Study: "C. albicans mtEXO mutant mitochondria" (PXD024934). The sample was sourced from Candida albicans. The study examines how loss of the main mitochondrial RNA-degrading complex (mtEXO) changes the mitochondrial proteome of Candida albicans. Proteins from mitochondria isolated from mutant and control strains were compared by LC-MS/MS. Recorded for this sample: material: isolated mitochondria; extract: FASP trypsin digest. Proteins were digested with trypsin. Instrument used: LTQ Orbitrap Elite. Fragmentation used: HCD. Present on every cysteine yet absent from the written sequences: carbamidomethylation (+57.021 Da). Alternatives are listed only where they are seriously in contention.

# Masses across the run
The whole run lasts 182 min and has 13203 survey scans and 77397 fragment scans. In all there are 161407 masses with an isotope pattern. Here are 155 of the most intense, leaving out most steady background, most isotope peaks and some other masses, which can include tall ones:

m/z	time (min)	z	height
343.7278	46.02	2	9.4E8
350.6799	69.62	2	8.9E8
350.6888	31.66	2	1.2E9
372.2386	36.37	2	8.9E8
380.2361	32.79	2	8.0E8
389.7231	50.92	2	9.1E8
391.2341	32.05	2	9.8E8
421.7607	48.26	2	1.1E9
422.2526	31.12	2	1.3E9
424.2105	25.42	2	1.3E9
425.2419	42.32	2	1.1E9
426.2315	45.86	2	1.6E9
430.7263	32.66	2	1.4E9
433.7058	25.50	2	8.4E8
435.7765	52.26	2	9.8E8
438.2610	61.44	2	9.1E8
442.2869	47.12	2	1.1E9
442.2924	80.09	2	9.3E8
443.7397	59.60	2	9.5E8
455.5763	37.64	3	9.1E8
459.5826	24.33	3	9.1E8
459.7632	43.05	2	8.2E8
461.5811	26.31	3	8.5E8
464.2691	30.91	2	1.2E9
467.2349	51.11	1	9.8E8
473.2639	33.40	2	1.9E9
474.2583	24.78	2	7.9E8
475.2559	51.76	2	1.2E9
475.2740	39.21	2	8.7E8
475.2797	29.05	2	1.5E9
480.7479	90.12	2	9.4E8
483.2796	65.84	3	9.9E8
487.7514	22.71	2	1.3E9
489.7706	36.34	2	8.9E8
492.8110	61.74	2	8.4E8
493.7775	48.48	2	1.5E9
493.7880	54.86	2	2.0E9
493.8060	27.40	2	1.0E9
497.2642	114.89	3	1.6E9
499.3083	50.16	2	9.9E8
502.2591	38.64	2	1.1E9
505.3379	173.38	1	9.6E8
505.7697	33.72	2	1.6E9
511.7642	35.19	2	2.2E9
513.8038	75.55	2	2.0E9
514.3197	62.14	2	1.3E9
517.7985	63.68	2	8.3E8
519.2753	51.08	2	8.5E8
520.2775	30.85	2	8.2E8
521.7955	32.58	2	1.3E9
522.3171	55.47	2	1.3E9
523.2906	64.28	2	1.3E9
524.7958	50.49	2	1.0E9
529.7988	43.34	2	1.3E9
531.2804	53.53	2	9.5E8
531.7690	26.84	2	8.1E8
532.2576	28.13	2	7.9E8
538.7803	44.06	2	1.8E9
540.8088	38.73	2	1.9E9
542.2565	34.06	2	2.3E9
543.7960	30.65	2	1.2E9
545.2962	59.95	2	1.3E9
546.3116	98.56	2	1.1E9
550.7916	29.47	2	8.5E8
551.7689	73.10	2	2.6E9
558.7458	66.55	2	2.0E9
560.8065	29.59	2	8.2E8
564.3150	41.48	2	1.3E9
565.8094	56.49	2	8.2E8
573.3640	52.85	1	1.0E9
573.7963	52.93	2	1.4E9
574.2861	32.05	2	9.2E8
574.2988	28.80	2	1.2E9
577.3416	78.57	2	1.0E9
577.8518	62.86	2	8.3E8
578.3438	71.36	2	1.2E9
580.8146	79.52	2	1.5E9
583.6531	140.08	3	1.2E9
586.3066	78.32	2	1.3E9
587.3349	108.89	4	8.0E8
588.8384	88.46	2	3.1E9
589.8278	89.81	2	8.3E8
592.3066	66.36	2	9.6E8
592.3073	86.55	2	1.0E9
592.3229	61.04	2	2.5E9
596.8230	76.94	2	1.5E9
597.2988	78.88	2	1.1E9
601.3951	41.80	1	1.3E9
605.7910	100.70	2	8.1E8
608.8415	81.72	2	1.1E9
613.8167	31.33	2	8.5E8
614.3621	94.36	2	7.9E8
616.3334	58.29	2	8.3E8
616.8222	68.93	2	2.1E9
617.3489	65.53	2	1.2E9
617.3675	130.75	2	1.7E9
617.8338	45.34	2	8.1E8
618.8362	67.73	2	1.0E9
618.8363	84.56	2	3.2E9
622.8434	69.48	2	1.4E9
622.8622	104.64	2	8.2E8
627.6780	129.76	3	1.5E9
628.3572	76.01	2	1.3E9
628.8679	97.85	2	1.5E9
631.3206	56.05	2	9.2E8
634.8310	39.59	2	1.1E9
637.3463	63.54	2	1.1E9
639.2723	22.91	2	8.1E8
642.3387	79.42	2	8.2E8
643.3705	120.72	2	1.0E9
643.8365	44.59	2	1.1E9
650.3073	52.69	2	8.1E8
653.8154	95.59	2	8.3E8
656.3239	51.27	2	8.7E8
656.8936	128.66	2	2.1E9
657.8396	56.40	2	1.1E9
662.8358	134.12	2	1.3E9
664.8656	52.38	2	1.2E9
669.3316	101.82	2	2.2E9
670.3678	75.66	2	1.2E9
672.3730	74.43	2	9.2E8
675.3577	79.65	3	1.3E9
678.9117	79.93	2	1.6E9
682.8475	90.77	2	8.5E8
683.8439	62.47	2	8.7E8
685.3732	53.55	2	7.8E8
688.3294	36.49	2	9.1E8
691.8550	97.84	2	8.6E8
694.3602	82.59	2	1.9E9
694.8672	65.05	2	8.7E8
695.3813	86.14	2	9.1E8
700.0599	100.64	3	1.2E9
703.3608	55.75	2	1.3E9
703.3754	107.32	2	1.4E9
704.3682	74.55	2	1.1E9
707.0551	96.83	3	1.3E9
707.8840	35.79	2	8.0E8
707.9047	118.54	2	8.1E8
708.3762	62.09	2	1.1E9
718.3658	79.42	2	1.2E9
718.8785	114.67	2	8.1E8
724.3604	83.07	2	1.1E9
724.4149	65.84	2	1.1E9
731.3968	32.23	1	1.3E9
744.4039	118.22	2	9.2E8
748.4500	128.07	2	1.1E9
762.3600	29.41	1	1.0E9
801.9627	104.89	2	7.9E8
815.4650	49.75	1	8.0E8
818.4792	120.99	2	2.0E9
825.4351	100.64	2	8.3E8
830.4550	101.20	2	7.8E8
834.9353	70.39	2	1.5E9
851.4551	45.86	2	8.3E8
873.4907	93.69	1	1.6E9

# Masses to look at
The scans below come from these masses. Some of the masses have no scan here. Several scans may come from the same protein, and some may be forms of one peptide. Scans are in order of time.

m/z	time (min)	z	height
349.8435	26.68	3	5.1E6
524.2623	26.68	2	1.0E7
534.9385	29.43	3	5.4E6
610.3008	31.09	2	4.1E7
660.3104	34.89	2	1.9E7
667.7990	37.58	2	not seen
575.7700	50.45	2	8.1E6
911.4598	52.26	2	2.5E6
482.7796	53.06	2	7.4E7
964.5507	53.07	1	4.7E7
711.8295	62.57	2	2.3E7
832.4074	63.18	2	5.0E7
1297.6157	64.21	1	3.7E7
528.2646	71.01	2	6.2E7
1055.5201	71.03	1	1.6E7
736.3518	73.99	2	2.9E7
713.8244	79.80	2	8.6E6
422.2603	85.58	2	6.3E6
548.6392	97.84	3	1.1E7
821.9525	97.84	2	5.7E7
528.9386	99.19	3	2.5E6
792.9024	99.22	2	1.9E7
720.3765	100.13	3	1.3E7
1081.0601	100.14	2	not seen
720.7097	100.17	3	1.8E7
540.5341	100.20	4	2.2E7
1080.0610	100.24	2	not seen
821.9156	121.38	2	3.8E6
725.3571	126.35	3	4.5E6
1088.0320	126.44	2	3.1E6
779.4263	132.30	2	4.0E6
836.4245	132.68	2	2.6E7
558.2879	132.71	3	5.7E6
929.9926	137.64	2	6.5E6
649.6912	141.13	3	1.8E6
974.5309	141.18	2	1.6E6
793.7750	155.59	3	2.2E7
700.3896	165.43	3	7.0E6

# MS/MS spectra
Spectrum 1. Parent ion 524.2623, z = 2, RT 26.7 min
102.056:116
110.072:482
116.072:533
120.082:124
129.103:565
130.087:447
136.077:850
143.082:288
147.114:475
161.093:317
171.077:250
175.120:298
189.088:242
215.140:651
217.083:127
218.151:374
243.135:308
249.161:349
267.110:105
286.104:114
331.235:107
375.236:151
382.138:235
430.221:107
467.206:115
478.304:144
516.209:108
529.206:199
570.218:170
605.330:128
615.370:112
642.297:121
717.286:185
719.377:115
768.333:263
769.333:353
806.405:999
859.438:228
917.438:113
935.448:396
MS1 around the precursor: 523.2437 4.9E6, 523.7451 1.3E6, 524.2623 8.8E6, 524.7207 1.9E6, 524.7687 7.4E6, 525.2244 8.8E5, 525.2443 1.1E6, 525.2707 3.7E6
Labelled peaks: {"147.114": "y1", "218.151": "y2", "331.235": "y3", "478.304": "y4", "615.370": "y5", "859.438": "y7", "430.221": "y7²⁺", "189.088": "b2", "570.218": "b5", "717.286": "b6", "129.103": "y1-H2O", "130.087": "y1-NH3", "171.077": "b2-H2O", "286.104": "b3-H2O", "161.093": "a2", "382.138": "DEH internal", "529.206": "DEHF internal", "102.056": "immonium E", "110.072": "immonium H", "120.082": "immonium F"}
Best hit: STDEHFIAK (0.99)
From: Rgd1p (RGD1, A0A1D8PDP3)
Likely co-fragmented peptide: IESNTELSR (2+), giving y1 175.120, b2 243.135, y3 375.236, y5 605.330, y6 719.377, y7 806.405, y8 935.448

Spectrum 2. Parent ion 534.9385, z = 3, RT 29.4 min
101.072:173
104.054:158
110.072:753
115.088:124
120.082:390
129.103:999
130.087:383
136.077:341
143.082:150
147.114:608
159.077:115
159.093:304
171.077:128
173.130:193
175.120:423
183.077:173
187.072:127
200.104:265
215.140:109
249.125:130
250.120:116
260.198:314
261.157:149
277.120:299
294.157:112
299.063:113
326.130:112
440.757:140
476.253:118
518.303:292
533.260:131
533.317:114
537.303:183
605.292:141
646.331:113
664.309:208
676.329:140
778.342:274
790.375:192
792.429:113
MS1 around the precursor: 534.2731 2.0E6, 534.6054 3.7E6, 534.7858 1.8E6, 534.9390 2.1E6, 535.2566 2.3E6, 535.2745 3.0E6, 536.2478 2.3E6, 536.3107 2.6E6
Labelled peaks: {"147.114": "y1", "200.104": "b2", "664.309": "b11²⁺", "129.103": "y1-H2O", "130.087": "y1-NH3", "183.077": "b2-NH3", "101.072": "immonium Q", "110.072": "immonium H", "136.077": "immonium Y"}
Best hit: AQIEDDHYNQLKK isolated at M+1 (0.50); alternatively AACGALGNLAVNTENK (0.10); alternatively anything else (0.40)
From: Rgd1p (RGD1, A0A1D8PDP3), if the peptide is right

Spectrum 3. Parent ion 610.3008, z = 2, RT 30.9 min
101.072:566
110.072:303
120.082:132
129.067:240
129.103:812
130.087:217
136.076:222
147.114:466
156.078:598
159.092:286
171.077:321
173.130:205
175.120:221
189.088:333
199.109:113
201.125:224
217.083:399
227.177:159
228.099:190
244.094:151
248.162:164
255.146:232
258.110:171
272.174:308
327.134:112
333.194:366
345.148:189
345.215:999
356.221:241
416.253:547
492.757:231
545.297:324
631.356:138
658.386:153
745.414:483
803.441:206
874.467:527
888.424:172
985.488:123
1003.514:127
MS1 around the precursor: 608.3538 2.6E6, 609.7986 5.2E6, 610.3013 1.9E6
Labelled peaks: {"147.114": "y1", "248.162": "y2", "345.215": "y3", "416.253": "y4", "545.297": "y5", "658.386": "y6", "745.414": "y7", "217.083": "b2", "129.103": "y1-H2O", "130.087": "y1-NH3", "985.488": "y9-NH3", "492.757": "y9-H2O²⁺", "327.134": "b3-H2O", "189.088": "a2", "173.130": "SI-CO internal", "199.109": "PT internal", "201.125": "SI internal", "244.094": "DQ internal", "258.110": "QE internal", "101.072": "immonium Q"}
Best hit: TDQESIEAPTK isolated at M+1 (0.99)
From: Ubiquinol-cytochrome c chaperone domain-containing protein (CAALFM_C602460CA, Q5AC35)

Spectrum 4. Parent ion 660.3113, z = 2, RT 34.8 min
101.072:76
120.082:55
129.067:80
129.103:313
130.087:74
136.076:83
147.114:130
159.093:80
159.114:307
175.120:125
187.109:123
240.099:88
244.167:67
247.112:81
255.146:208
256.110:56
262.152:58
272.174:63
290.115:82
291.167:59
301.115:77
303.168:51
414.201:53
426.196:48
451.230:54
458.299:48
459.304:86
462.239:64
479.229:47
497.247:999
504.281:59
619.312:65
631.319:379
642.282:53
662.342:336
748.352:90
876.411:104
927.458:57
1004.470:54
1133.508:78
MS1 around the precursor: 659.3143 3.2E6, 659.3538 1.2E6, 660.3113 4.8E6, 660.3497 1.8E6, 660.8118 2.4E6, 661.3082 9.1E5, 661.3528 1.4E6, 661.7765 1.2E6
Labelled peaks: {"175.120": "y1", "262.152": "y2", "504.281": "y4", "619.312": "y5", "748.352": "y6", "876.411": "y7", "1004.470": "y8", "1133.508": "y9", "187.109": "b2", "159.114": "a2", "101.072": "immonium Q"}
Best hit: SVEQQEDELSR (0.99)
From: Rgd1p (RGD1, A0A1D8PDP3)

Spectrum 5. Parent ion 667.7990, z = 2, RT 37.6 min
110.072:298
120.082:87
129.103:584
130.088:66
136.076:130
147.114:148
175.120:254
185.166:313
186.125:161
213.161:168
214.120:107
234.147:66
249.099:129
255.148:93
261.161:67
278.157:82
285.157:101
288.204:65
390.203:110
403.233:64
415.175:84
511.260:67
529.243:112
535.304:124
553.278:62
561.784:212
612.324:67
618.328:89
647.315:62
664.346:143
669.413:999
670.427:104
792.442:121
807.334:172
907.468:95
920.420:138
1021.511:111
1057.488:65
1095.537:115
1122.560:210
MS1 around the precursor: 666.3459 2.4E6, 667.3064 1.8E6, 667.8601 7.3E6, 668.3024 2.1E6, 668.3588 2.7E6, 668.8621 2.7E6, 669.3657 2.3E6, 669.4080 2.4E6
Labelled peaks: {"175.120": "y1", "403.233": "y3", "807.334": "y6", "920.420": "y7", "1057.488": "y8", "529.243": "y8²⁺", "415.175": "b3", "110.072": "immonium H", "136.076": "immonium Y"}
Best hit: YNHLCEDLDR (0.99)
From: Rgd1p (RGD1, A0A1D8PDP3)

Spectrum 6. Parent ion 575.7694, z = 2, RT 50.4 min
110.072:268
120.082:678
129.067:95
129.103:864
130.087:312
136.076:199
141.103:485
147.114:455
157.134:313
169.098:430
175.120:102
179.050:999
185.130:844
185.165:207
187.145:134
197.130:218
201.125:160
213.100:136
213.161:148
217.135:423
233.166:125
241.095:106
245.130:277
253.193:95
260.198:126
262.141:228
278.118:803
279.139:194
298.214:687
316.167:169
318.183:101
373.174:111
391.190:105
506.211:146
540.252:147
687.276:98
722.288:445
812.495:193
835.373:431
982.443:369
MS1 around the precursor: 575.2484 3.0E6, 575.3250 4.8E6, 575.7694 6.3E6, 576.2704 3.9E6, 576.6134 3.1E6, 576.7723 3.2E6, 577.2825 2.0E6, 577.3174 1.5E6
Labelled peaks: {"147.114": "y1", "262.141": "y2", "506.211": "y4", "722.288": "y6", "835.373": "y7", "982.443": "y8", "540.252": "y9²⁺", "169.098": "b2", "316.167": "b3", "129.103": "y1-H2O", "130.087": "y1-NH3", "373.174": "y3-H2O", "141.103": "a2", "120.082": "immonium F"}
Best hit: APFLSEDEDK (0.99)
From: Ubiquinol-cytochrome c chaperone domain-containing protein (CAALFM_C602460CA, Q5AC35)

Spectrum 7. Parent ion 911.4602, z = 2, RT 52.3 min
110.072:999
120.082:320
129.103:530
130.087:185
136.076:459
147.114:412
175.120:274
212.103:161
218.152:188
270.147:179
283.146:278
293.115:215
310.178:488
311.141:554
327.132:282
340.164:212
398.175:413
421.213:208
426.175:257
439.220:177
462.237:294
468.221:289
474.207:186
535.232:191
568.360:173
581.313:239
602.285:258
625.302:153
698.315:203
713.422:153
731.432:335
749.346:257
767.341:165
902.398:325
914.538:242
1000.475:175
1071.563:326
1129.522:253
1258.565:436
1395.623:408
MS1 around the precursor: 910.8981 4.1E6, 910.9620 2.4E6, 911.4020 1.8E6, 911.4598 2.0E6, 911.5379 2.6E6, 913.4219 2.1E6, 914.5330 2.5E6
Labelled peaks: {"147.114": "y1", "218.152": "y2", "568.360": "b5", "731.432": "b6", "1071.563": "b9", "129.103": "y1-H2O", "130.087": "y1-NH3", "136.076": "immonium Y"}
Best hit: RQALVYPNEPMSDTAK isolated at M+2 (0.85); alternatively anything else (0.15)
From: Ubiquinol-cytochrome c chaperone domain-containing protein (CAALFM_C602460CA, Q5AC35)

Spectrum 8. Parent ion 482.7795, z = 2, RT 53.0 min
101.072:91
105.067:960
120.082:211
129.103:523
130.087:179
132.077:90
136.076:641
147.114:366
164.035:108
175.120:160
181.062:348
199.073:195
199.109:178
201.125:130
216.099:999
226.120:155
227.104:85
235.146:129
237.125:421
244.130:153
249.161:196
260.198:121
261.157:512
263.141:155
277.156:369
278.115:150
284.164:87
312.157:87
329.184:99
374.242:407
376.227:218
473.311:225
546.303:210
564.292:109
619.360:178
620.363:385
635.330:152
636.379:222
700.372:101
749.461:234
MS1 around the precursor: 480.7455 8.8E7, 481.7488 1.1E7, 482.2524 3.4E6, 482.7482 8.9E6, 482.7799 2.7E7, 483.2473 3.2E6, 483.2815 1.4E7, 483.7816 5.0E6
Labelled peaks: {"147.114": "y1", "261.157": "y2", "374.242": "y3", "473.311": "y4", "636.379": "y5", "749.461": "y6", "216.099": "b2", "329.184": "b3", "129.103": "y1-H2O", "130.087": "y1-NH3", "244.130": "y2-NH3", "199.073": "b2-NH3", "312.157": "b3-NH3", "235.146": "YV-CO internal", "249.161": "LY-CO internal", "263.141": "YV internal", "277.156": "LY internal", "376.227": "LYV internal", "101.072": "immonium Q", "136.076": "immonium Y"}
Best hit: SQLYVLNK (0.98)
From: Ubiquinol-cytochrome c chaperone domain-containing protein (CAALFM_C602460CA, Q5AC35)

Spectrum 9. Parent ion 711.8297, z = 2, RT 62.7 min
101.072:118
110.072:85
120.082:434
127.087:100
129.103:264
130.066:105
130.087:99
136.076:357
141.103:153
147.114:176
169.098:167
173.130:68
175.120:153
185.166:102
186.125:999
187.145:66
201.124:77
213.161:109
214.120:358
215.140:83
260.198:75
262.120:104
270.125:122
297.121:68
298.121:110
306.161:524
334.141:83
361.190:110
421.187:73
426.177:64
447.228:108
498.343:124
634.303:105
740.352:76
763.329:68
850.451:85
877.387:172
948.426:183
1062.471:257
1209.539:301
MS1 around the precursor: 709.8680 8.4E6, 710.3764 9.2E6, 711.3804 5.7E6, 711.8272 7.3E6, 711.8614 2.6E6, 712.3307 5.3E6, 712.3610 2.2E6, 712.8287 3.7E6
Labelled peaks: {"175.120": "y1", "306.161": "y2", "421.187": "y3", "634.303": "y5", "877.387": "y7", "948.426": "y8", "1062.471": "y9", "1209.539": "y10", "214.120": "b2", "361.190": "b3", "186.125": "a2", "262.120": "FN internal", "120.082": "immonium F"}
Best hit: NVFNANENVDMR (0.99)
From: Ubiquinol-cytochrome c chaperone domain-containing protein (CAALFM_C602460CA, Q5AC35)

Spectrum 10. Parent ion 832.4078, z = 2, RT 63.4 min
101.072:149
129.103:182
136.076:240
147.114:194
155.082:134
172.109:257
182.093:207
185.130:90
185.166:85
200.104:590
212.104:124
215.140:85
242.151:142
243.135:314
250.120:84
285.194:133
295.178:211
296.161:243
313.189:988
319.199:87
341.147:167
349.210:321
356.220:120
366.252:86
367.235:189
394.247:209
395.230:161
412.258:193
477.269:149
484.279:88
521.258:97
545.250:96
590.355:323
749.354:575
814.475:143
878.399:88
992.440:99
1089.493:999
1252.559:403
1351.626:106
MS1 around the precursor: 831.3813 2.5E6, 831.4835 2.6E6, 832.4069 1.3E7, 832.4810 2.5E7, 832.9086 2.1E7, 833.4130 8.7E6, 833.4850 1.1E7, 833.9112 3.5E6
Labelled peaks: {"147.114": "y1", "319.199": "y3", "521.258": "y5", "749.354": "y7", "878.399": "y8", "992.440": "y9", "1089.493": "y10", "545.250": "y10²⁺", "1252.559": "y11", "1351.626": "y12", "200.104": "b2", "313.189": "b3", "412.258": "b4", "129.103": "y1-H2O", "182.093": "b2-H2O", "295.178": "b3-H2O", "296.161": "b3-NH3", "394.247": "b4-H2O", "395.230": "b4-NH3", "101.072": "a1", "172.109": "a2", "285.194": "a3", "185.130": "AL internal", "212.104": "PN internal", "341.147": "PNE internal", "136.076": "immonium Y"}
Best hit: QALVYPNEPMSDTAK (0.99)
From: Ubiquinol-cytochrome c chaperone domain-containing protein (CAALFM_C602460CA, Q5AC35)

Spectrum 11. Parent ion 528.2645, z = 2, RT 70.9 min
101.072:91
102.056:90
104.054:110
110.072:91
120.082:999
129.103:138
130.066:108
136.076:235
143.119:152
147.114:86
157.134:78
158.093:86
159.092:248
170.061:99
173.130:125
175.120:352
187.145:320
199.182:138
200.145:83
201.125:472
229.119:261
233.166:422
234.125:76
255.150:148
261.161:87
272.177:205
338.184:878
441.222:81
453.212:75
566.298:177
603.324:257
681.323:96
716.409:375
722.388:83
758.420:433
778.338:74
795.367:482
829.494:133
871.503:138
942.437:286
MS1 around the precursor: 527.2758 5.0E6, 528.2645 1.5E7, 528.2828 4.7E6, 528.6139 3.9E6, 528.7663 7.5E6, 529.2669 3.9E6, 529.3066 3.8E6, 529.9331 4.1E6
Labelled peaks: {"175.120": "y1", "338.184": "y2", "453.212": "y3", "566.298": "y4", "681.323": "y5", "795.367": "y6", "942.437": "y7", "261.161": "b2", "158.093": "y1-NH3", "778.338": "y6-NH3", "233.166": "a2", "201.125": "DL-CO internal", "229.119": "DL internal", "120.082": "immonium F", "136.076": "immonium Y"}
Best hit: IFNDLDYR (0.99)
From: Ubiquinol-cytochrome c chaperone domain-containing protein (CAALFM_C602460CA, Q5AC35)

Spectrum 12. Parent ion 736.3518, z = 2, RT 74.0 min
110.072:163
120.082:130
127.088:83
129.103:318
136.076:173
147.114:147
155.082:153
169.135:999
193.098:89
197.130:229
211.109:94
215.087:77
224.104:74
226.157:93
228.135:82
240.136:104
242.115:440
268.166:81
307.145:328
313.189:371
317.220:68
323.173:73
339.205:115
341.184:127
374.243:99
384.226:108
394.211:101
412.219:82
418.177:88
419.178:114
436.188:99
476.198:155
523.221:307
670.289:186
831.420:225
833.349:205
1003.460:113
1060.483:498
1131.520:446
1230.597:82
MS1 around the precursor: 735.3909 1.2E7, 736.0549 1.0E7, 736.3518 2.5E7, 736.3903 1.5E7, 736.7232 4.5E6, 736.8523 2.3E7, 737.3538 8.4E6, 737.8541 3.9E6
Labelled peaks: {"147.114": "y1", "307.145": "y2", "436.188": "y3", "523.221": "y4", "670.289": "y5", "833.349": "y6", "1003.460": "y8", "1060.483": "y9", "1131.520": "y10", "1230.597": "y11", "242.115": "b3", "341.184": "b4", "412.219": "b5", "129.103": "y1-H2O", "418.177": "y3-H2O", "224.104": "b3-H2O", "323.173": "b4-H2O", "394.211": "b5-H2O", "313.189": "a4", "384.226": "a5", "127.088": "GP-CO internal", "155.082": "GP internal", "169.135": "PV-CO internal", "197.130": "PV internal", "228.135": "VAG internal", "268.166": "PVA internal", "120.082": "immonium F", "136.076": "immonium Y"}
Best hit: SGPVAGGIYFSECK (0.99)
From: Ubiquinol-cytochrome c chaperone domain-containing protein (CAALFM_C602460CA, Q5AC35)

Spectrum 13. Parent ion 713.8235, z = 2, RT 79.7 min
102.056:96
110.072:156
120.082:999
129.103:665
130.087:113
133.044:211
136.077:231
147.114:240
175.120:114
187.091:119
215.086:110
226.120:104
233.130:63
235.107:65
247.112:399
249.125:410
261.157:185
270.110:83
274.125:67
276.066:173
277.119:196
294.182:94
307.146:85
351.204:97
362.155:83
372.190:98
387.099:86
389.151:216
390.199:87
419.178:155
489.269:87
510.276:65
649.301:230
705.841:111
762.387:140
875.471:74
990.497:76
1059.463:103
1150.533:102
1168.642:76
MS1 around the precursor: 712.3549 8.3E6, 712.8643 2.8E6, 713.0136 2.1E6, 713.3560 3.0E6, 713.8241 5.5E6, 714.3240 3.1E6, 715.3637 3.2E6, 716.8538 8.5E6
Labelled peaks: {"147.114": "y1", "261.157": "y2", "390.199": "y3", "489.269": "y4", "649.301": "y5", "762.387": "y6", "875.471": "y7", "990.497": "y8", "1150.533": "y9", "277.119": "b2", "129.103": "y1-H2O", "130.087": "y1-NH3", "372.190": "y3-H2O", "249.125": "a2", "274.125": "IC internal", "276.066": "CD internal", "389.151": "CDL internal", "102.056": "immonium E", "120.082": "immonium F", "133.044": "immonium C(cam)"}
Best hit: FECDLICVENK (0.99)
From: Ubiquinone-binding protein (CAALFM_C503530CA, A0A1D8PNQ2)

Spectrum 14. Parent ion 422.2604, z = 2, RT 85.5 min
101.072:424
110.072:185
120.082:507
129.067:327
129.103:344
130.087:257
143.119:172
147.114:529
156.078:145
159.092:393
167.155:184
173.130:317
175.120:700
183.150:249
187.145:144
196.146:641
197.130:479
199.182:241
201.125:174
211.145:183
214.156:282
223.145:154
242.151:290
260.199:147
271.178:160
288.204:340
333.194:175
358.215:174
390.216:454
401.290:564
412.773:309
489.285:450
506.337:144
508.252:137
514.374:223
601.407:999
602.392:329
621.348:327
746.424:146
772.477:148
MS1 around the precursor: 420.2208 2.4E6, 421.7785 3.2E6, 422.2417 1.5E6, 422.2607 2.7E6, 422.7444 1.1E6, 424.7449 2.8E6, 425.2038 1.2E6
Labelled peaks: {"147.114": "y1", "333.194": "y2", "390.216": "y3", "489.285": "y4", "772.477": "y7", "129.067": "b2", "242.151": "b3", "129.103": "y1-H2O", "130.087": "y1-NH3", "101.072": "a2", "214.156": "a3", "159.092": "immonium W"}
Best hit: AGLLVGWK (0.99)
From: Ubiquinone-binding protein (CAALFM_C503530CA, A0A1D8PNQ2)

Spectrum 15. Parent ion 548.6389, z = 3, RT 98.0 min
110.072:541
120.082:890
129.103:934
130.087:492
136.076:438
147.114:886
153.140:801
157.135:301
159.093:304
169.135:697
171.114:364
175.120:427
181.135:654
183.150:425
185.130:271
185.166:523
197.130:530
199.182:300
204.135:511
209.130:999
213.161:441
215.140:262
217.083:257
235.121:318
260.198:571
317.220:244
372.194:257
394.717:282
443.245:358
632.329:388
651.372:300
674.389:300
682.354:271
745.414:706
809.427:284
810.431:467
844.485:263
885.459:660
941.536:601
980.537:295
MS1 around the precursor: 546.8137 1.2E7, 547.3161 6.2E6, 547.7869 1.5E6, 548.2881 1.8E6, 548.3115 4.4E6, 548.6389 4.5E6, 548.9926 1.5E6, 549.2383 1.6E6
Labelled peaks: {"147.114": "y1", "260.198": "y2", "632.329": "y5", "745.414": "y6", "844.485": "y7", "941.536": "y8", "185.130": "b2", "129.103": "y1-H2O", "130.087": "y1-NH3", "157.135": "a2"}
Best hit: LASESTLPVIEQDLK isolated at M+1 (0.99)
From: Ubiquinol-cytochrome c chaperone domain-containing protein (CAALFM_C602460CA, Q5AC35)

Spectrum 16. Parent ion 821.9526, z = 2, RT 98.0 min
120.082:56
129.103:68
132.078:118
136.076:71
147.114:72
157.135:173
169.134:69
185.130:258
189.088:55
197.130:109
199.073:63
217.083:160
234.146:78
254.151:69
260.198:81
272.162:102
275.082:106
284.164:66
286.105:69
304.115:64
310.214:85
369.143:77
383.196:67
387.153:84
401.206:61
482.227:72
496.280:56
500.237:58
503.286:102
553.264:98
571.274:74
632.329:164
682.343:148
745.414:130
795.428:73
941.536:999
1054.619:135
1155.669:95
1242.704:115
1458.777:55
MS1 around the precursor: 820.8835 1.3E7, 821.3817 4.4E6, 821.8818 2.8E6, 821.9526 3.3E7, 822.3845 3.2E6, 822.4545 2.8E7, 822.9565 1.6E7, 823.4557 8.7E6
Labelled peaks: {"147.114": "y1", "260.198": "y2", "503.286": "y4", "632.329": "y5", "745.414": "y6", "941.536": "y8", "1054.619": "y9", "1155.669": "y10", "1242.704": "y11", "1458.777": "y13", "185.130": "b2", "272.162": "b3", "401.206": "b4", "129.103": "y1-H2O", "254.151": "b3-H2O", "383.196": "b4-H2O", "571.274": "b6-H2O", "157.135": "a2", "169.134": "PV-CO internal", "189.088": "ST internal", "197.130": "PV internal", "199.073": "SE-H2O internal", "217.083": "SE internal", "286.105": "SES-H2O internal", "304.115": "SES internal", "310.214": "LPV internal", "682.343": "PVIEQD internal"}
Best hit: LASESTLPVIEQDLK (0.99)
From: Ubiquinol-cytochrome c chaperone domain-containing protein (CAALFM_C602460CA, Q5AC35)

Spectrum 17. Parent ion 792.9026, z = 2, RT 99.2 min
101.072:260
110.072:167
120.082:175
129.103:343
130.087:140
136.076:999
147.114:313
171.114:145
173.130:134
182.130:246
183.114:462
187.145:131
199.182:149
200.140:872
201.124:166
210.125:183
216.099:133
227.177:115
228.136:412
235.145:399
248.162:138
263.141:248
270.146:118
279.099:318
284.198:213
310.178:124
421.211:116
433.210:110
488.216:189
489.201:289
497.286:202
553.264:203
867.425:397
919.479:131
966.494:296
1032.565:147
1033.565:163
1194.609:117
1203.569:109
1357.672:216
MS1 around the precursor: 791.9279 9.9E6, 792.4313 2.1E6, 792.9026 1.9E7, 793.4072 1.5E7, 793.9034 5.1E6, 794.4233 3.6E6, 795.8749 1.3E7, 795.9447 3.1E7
Labelled peaks: {"147.114": "y1", "310.178": "y2", "553.264": "y4", "867.425": "y7", "966.494": "y8", "1194.609": "y10", "1357.672": "y11", "228.136": "b2", "129.103": "y1-H2O", "130.087": "y1-NH3", "421.211": "y3-NH3", "210.125": "b2-H2O", "488.216": "b4-H2O", "489.201": "b4-NH3", "101.072": "a1", "200.140": "a2", "216.099": "SQ internal", "235.145": "VY-CO internal", "263.141": "VY internal", "279.099": "YD internal", "136.076": "immonium Y"}
Best hit: QVYDIVSQVDQYK (0.99)
From: Ubiquinone-binding protein (CAALFM_C503530CA, A0A1D8PNQ2)

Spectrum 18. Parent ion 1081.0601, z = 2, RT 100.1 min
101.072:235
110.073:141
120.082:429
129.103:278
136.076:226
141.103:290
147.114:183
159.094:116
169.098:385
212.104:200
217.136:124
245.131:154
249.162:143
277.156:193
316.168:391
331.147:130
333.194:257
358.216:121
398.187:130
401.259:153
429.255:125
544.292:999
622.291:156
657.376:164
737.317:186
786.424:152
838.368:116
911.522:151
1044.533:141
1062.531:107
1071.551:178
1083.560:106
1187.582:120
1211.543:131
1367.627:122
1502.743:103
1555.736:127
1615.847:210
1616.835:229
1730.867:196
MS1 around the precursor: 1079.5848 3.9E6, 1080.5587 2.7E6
Labelled peaks: {"147.114": "y1", "333.194": "y2", "544.292": "y4", "657.376": "y5", "786.424": "y6", "1730.867": "y14", "1044.533": "y17²⁺", "169.098": "b2", "316.168": "b3", "429.255": "b4", "1502.743": "b13", "1615.847": "b14", "129.103": "y1-H2O", "141.103": "a2", "401.259": "a4", "1071.551": "prec-NH3²⁺", "212.104": "PN internal", "217.136": "PF-CO internal", "245.131": "PF internal", "358.216": "PFL internal", "398.187": "PNW internal", "120.082": "immonium F", "159.094": "immonium W"}
Best hit: APFLSEDEDKKIELPNWK isolated at M+2 (0.99)
From: Ubiquinol-cytochrome c chaperone domain-containing protein (CAALFM_C602460CA, Q5AC35)

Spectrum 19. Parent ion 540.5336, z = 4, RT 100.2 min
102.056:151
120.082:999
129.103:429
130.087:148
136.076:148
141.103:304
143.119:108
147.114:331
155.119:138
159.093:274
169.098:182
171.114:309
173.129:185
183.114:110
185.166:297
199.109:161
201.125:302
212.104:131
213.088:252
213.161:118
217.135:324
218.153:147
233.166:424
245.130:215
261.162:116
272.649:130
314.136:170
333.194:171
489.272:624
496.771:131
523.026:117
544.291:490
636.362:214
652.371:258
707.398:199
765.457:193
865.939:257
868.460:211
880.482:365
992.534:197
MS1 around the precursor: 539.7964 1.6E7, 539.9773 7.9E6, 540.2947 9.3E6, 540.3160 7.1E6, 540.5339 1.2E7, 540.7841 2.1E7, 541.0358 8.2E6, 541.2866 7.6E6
Labelled peaks: {"147.114": "y1", "333.194": "y2", "544.291": "y4", "272.649": "y4²⁺", "865.939": "y14²⁺", "169.098": "b2", "129.103": "y1-H2O", "130.087": "y1-NH3", "141.103": "a2", "102.056": "immonium E", "120.082": "immonium F", "159.093": "immonium W"}
Best hit: APFLSEDEDKKIELPNWK (0.90)
From: Ubiquinol-cytochrome c chaperone domain-containing protein (CAALFM_C602460CA, Q5AC35)
Likely co-fragmented peptide: TPDLSSFLAK (2+), giving b2 199.109, y2 218.153, b3 314.136, y6 652.371, y7 765.457, y8 880.482

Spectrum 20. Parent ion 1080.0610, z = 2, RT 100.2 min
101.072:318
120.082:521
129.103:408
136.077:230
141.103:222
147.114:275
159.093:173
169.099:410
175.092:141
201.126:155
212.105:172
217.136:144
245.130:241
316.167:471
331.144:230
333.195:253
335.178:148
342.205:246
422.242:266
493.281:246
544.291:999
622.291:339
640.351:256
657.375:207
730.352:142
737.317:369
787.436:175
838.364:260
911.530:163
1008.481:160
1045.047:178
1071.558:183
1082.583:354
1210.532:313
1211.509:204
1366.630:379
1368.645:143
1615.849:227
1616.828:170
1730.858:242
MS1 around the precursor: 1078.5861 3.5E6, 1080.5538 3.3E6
Same neutral mass as scan 19, in a different charge state and at about the same time. Shared peaks include that scan's b2, y1, y2 and y4.
Labelled peaks: {"147.114": "y1", "333.195": "y2", "544.291": "y4", "657.375": "y5", "1730.858": "y14", "169.099": "b2", "316.167": "b3", "1615.849": "b14", "129.103": "y1-H2O", "640.351": "y5-NH3", "141.103": "a2", "1071.558": "prec-NH3²⁺", "201.126": "LS internal", "212.105": "PN internal", "217.136": "PF-CO internal", "245.130": "PF internal", "120.082": "immonium F", "159.093": "immonium W"}
Best hit: APFLSEDEDKKIELPNWK (0.90)
From: Ubiquinol-cytochrome c chaperone domain-containing protein (CAALFM_C602460CA, Q5AC35)

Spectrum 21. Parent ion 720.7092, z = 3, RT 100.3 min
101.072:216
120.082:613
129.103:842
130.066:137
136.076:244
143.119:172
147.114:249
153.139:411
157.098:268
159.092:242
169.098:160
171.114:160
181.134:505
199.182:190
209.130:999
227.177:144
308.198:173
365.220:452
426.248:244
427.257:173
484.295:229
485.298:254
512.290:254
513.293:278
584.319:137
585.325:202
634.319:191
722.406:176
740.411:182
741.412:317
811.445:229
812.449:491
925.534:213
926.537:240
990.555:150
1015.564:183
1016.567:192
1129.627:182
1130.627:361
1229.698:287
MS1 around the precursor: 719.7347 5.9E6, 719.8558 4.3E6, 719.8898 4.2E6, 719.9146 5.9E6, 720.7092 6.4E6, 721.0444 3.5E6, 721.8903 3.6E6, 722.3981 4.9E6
Labelled peaks: -
Best hit: no confident match

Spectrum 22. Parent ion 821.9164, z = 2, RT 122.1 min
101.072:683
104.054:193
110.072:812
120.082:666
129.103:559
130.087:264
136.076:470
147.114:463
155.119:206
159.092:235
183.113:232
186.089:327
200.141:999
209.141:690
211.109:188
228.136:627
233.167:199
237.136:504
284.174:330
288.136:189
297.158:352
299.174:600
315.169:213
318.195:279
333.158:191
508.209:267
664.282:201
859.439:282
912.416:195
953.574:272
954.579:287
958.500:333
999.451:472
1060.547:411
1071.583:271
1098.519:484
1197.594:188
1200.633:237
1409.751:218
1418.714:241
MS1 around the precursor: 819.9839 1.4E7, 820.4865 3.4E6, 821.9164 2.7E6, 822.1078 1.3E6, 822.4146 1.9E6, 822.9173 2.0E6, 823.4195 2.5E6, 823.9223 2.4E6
Labelled peaks: {"147.114": "y1", "508.209": "y4", "912.416": "y8", "999.451": "y9", "1098.519": "y10", "1197.594": "y11", "299.174": "b3", "129.103": "y1-H2O", "130.087": "y1-NH3", "333.158": "GQF internal", "101.072": "immonium Q", "104.054": "immonium M", "120.082": "immonium F"}
Best hit: IGQFVVSTFGVDMDK (0.99)
From: Ubiquinol-cytochrome c chaperone domain-containing protein (CAALFM_C602460CA, Q5AC35)

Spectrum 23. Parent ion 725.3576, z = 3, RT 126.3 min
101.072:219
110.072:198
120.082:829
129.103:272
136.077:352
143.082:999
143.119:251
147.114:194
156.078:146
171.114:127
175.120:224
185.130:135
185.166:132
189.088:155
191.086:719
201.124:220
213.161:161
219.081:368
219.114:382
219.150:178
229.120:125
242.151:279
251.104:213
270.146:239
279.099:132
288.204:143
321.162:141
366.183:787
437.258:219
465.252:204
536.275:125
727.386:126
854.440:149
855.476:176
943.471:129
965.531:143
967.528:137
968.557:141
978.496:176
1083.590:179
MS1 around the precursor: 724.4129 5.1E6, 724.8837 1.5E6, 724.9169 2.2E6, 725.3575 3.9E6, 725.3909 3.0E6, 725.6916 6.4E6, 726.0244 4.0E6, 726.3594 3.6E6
Labelled peaks: {"175.120": "y1", "288.204": "y2", "855.476": "y6", "968.557": "y7", "1083.590": "y8", "978.496": "y16²⁺", "219.081": "b2", "191.086": "a2", "101.072": "immonium Q", "136.077": "immonium Y"}
Best hit: SMASDIDNEKDLYQYLLR (0.90)
From: Rgd1p (RGD1, A0A1D8PDP3)

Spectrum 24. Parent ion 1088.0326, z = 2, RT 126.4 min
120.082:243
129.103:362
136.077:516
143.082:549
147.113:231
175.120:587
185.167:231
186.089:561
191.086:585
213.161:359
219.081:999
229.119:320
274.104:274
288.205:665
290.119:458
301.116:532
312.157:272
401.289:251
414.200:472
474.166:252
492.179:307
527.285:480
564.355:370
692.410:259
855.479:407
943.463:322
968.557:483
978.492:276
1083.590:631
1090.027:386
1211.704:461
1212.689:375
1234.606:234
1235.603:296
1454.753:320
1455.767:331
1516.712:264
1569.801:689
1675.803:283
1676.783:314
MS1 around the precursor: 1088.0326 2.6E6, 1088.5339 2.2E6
Labelled peaks: {"175.120": "y1", "288.205": "y2", "401.289": "y3", "564.355": "y4", "692.410": "y5", "855.479": "y6", "968.557": "y7", "1083.590": "y8", "1569.801": "y12", "978.492": "y16²⁺", "219.081": "b2", "290.119": "b3", "492.179": "b5", "474.166": "b5-H2O", "191.086": "a2", "229.119": "DI internal", "274.104": "ASD internal", "136.077": "immonium Y"}
Best hit: SMASDIDNEKDLYQYLLR isolated at M+1 (0.99)
From: Rgd1p (RGD1, A0A1D8PDP3)

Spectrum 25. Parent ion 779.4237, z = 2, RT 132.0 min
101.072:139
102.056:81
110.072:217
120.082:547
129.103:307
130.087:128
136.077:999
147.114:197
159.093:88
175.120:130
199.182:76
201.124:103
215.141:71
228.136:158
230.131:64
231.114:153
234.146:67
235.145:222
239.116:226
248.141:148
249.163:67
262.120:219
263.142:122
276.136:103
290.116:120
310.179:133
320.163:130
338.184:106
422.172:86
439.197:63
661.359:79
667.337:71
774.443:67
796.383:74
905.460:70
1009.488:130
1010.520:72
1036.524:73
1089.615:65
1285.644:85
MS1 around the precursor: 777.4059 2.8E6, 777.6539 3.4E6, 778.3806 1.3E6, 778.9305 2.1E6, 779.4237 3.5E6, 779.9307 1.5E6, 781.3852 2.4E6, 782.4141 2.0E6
Labelled peaks: {"175.120": "y1", "905.460": "y8", "120.082": "immonium F"}
Best hit: TPIDLLTVGFDNPR (0.60); alternatively anything else (0.40)
From: Asparagine synthase (CAALFM_C208530CA, A0A1D8PIA3), if the peptide is right

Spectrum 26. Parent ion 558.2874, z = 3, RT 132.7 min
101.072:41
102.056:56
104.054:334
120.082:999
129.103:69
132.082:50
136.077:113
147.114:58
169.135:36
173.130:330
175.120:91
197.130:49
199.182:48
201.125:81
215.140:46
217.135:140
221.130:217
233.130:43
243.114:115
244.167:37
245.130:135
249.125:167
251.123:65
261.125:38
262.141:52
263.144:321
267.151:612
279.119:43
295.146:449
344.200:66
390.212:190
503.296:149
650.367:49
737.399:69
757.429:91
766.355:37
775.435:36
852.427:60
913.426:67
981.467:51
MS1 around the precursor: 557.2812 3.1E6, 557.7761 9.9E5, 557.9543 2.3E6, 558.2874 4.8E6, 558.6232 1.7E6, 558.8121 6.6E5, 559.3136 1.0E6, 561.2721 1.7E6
Labelled peaks: {"175.120": "y1", "390.212": "y3", "503.296": "y4", "650.367": "y5", "737.399": "y6", "852.427": "y7", "981.467": "y8", "249.125": "b2", "221.130": "a2", "344.200": "FVP internal", "101.072": "immonium Q", "102.056": "immonium E", "120.082": "immonium F"}
Best hit: TFVPFVEDSFISQR isolated at M+1 (0.99)
From: Ubiquinone-binding protein (CAALFM_C503530CA, A0A1D8PNQ2)

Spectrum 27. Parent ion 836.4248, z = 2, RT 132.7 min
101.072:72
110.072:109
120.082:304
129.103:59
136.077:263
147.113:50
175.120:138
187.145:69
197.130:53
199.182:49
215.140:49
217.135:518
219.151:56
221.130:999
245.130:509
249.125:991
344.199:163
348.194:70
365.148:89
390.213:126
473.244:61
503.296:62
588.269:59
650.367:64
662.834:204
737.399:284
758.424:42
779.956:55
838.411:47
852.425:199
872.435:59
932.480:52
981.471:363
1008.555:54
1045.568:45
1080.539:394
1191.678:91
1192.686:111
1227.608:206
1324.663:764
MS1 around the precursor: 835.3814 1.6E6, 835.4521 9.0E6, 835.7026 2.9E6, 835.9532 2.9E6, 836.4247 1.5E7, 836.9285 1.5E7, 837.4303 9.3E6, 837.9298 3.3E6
Labelled peaks: {"175.120": "y1", "390.213": "y3", "503.296": "y4", "650.367": "y5", "737.399": "y6", "852.425": "y7", "981.471": "y8", "1080.539": "y9", "1227.608": "y10", "1324.663": "y11", "662.834": "y11²⁺", "249.125": "b2", "348.194": "b3", "221.130": "a2", "197.130": "VP internal", "217.135": "PF-CO internal", "245.130": "PF internal", "344.199": "FVP internal", "473.244": "PFVE internal", "588.269": "PFVED internal", "101.072": "immonium Q", "120.082": "immonium F"}
Best hit: TFVPFVEDSFISQR (0.99)
From: Ubiquinone-binding protein (CAALFM_C503530CA, A0A1D8PNQ2)

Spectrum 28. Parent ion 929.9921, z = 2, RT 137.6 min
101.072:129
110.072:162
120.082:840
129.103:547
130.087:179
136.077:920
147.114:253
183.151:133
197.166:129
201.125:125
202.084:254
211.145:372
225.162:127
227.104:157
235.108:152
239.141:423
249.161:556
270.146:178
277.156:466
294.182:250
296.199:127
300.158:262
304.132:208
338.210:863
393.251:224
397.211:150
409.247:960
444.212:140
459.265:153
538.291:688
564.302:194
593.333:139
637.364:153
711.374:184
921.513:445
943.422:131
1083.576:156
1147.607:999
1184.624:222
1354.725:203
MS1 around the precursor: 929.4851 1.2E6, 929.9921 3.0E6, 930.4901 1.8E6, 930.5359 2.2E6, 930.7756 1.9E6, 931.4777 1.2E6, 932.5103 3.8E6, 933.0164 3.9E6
Labelled peaks: {"147.114": "y1", "564.302": "y6", "921.513": "y9", "277.156": "b2", "711.374": "b6", "1147.607": "b10", "129.103": "y1-H2O", "130.087": "y1-NH3", "249.161": "a2", "459.265": "PLFT internal", "120.082": "immonium F", "136.077": "immonium Y"}
Best hit: LYFSSLPEPLFTSAASK isolated at M+1 (0.90)
From: Rgd1p (RGD1, A0A1D8PDP3)

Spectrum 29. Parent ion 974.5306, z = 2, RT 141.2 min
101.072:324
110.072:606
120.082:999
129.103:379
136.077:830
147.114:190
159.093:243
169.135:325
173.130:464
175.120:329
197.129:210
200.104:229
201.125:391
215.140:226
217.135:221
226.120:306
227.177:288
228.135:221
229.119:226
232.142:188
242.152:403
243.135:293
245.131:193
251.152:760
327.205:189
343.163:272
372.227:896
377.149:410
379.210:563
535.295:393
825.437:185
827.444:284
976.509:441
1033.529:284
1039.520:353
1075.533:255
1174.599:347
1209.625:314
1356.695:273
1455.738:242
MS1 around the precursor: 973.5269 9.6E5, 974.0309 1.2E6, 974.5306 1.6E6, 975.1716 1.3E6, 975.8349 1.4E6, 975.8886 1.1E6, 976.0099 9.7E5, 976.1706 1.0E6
Labelled peaks: {"175.120": "y1", "827.444": "y7", "1039.520": "y9", "1209.625": "y11", "1356.695": "y12", "251.152": "b2", "379.210": "b3", "372.227": "y3-NH3", "197.129": "TL-H2O internal", "215.140": "TL internal", "242.152": "QL internal", "101.072": "immonium Q", "110.072": "immonium H", "120.082": "immonium F", "136.077": "immonium Y"}
Best hit: LHQLVFGLPDGAYFTLR isolated at M+1 (0.99)
From: Rgd1p (RGD1, A0A1D8PDP3)

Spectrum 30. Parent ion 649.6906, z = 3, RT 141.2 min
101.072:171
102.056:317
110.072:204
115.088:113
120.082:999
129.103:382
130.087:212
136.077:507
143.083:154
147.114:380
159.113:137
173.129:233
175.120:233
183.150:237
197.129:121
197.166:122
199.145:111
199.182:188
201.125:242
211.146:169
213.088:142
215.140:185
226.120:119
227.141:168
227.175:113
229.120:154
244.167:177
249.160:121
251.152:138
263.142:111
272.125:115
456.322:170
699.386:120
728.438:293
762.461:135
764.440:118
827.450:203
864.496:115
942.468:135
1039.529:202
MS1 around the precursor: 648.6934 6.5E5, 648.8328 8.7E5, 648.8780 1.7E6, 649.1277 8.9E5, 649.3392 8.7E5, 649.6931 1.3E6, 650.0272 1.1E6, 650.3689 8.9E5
Labelled peaks: {"175.120": "y1", "699.386": "y5", "827.450": "y7", "942.468": "y8", "1039.529": "y9", "251.152": "b2", "101.072": "immonium Q", "110.072": "immonium H", "120.082": "immonium F", "136.077": "immonium Y"}
Best hit: LHQLVFGLPDGAYFTLR (0.90)
From: Rgd1p (RGD1, A0A1D8PDP3)

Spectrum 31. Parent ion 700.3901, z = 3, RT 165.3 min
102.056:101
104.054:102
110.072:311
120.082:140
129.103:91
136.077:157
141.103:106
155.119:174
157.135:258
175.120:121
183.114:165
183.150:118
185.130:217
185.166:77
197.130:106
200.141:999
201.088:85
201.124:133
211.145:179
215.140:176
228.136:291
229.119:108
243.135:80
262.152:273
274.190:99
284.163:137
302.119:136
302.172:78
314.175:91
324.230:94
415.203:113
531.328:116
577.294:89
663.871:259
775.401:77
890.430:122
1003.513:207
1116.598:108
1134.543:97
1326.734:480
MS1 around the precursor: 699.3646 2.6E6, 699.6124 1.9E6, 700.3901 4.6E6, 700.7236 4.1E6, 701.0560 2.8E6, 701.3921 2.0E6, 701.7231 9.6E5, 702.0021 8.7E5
Labelled peaks: {"175.120": "y1", "274.190": "y2", "531.328": "y4", "775.401": "y6", "890.430": "y7", "1003.513": "y8", "1116.598": "y9", "1326.734": "y11", "663.871": "y11²⁺", "228.136": "b2", "200.141": "a2", "183.114": "SI-H2O internal", "183.150": "LP-CO internal", "201.124": "SI internal", "211.145": "LP internal", "229.119": "LD internal", "284.163": "TSI-H2O internal", "302.172": "TSI internal", "324.230": "ILP internal", "102.056": "immonium E", "104.054": "immonium M"}
Best hit: NIMTSILPLILDEDKEVR (0.99)
From: Pre-rRNA-processing protein IPI1-1 (IPI1, Q59JU3)

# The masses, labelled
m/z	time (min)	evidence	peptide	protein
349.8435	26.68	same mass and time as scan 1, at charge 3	STDEHFIAK	RGD1
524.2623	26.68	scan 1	STDEHFIAK	RGD1
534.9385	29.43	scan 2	AQIEDDHYNQLKK isolated at M+1 (only a guess)	RGD1, if the peptide is right
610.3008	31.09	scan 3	TDQESIEAPTK isolated at M+1	Ubiquinol-cytochrome c chaperone domain-containing protein (Q5AC35)
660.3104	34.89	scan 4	SVEQQEDELSR	RGD1
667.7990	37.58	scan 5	YNHLCEDLDR	RGD1
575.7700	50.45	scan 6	APFLSEDEDK	Ubiquinol-cytochrome c chaperone domain-containing protein (Q5AC35)
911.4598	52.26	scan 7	RQALVYPNEPMSDTAK isolated at M+2	Ubiquinol-cytochrome c chaperone domain-containing protein (Q5AC35)
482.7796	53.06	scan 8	SQLYVLNK	Ubiquinol-cytochrome c chaperone domain-containing protein (Q5AC35)
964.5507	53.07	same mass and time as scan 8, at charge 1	SQLYVLNK	Ubiquinol-cytochrome c chaperone domain-containing protein (Q5AC35)
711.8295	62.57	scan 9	NVFNANENVDMR	Ubiquinol-cytochrome c chaperone domain-containing protein (Q5AC35)
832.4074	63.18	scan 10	QALVYPNEPMSDTAK	Ubiquinol-cytochrome c chaperone domain-containing protein (Q5AC35)
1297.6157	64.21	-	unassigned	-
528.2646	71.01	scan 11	IFNDLDYR	Ubiquinol-cytochrome c chaperone domain-containing protein (Q5AC35)
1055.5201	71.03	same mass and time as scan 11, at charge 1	IFNDLDYR	Ubiquinol-cytochrome c chaperone domain-containing protein (Q5AC35)
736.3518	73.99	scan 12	SGPVAGGIYFSECK	Ubiquinol-cytochrome c chaperone domain-containing protein (Q5AC35)
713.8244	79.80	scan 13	FECDLICVENK	Ubiquinone-binding protein (A0A1D8PNQ2)
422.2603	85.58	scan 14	AGLLVGWK	Ubiquinone-binding protein (A0A1D8PNQ2)
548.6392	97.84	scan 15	LASESTLPVIEQDLK isolated at M+1	Ubiquinol-cytochrome c chaperone domain-containing protein (Q5AC35)
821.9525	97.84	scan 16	LASESTLPVIEQDLK	Ubiquinol-cytochrome c chaperone domain-containing protein (Q5AC35)
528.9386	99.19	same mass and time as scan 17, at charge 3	QVYDIVSQVDQYK	Ubiquinone-binding protein (A0A1D8PNQ2)
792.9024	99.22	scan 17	QVYDIVSQVDQYK	Ubiquinone-binding protein (A0A1D8PNQ2)
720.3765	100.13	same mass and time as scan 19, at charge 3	APFLSEDEDKKIELPNWK	Ubiquinol-cytochrome c chaperone domain-containing protein (Q5AC35)
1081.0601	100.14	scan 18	APFLSEDEDKKIELPNWK isolated at M+2	Ubiquinol-cytochrome c chaperone domain-containing protein (Q5AC35)
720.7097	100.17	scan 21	unassigned	-
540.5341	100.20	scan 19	APFLSEDEDKKIELPNWK	Ubiquinol-cytochrome c chaperone domain-containing protein (Q5AC35)
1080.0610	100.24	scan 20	APFLSEDEDKKIELPNWK	Ubiquinol-cytochrome c chaperone domain-containing protein (Q5AC35)
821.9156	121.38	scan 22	IGQFVVSTFGVDMDK	Ubiquinol-cytochrome c chaperone domain-containing protein (Q5AC35)
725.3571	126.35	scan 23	SMASDIDNEKDLYQYLLR	RGD1
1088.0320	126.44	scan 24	SMASDIDNEKDLYQYLLR isolated at M+1	RGD1
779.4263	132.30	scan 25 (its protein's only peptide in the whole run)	TPIDLLTVGFDNPR (uncertain)	Asparagine synthase (A0A1D8PIA3), if the peptide is right (rests on one peptide)
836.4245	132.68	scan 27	TFVPFVEDSFISQR	Ubiquinone-binding protein (A0A1D8PNQ2)
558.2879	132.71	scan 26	TFVPFVEDSFISQR isolated at M+1	Ubiquinone-binding protein (A0A1D8PNQ2)
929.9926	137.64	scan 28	LYFSSLPEPLFTSAASK isolated at M+1	RGD1
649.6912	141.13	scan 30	LHQLVFGLPDGAYFTLR	RGD1
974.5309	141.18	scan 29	LHQLVFGLPDGAYFTLR isolated at M+1	RGD1
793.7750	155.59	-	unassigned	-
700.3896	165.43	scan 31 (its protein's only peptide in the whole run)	NIMTSILPLILDEDKEVR	IPI1 (rests on one peptide)

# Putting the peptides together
- Scans 1, 4, 5, 23, 24, 28, 29 and 30: 6 peptides of Rgd1p (RGD1, A0A1D8PDP3). These scans cover residues 188-197, 214-224, 304-321, 563-579, 587-595 and 597-613 of its 677 residues. Scan 2 may belong here too.
- Scans 3, 6, 7, 8, 9, 10, 11, 12, 15, 16, 18, 19, 20 and 22: 11 peptides of Ubiquinol-cytochrome c chaperone domain-containing protein (CAALFM_C602460CA, Q5AC35). These scans cover residues 36-61, 71-88, 91-105, 108-137, 186-193, 242-253 and 264-271 of its 326 residues.
- Scans 13, 14, 17, 26 and 27: 4 peptides of Ubiquinone-binding protein (CAALFM_C503530CA, A0A1D8PNQ2). These scans cover residues 39-65, 74-81 and 87-97 of its 181 residues.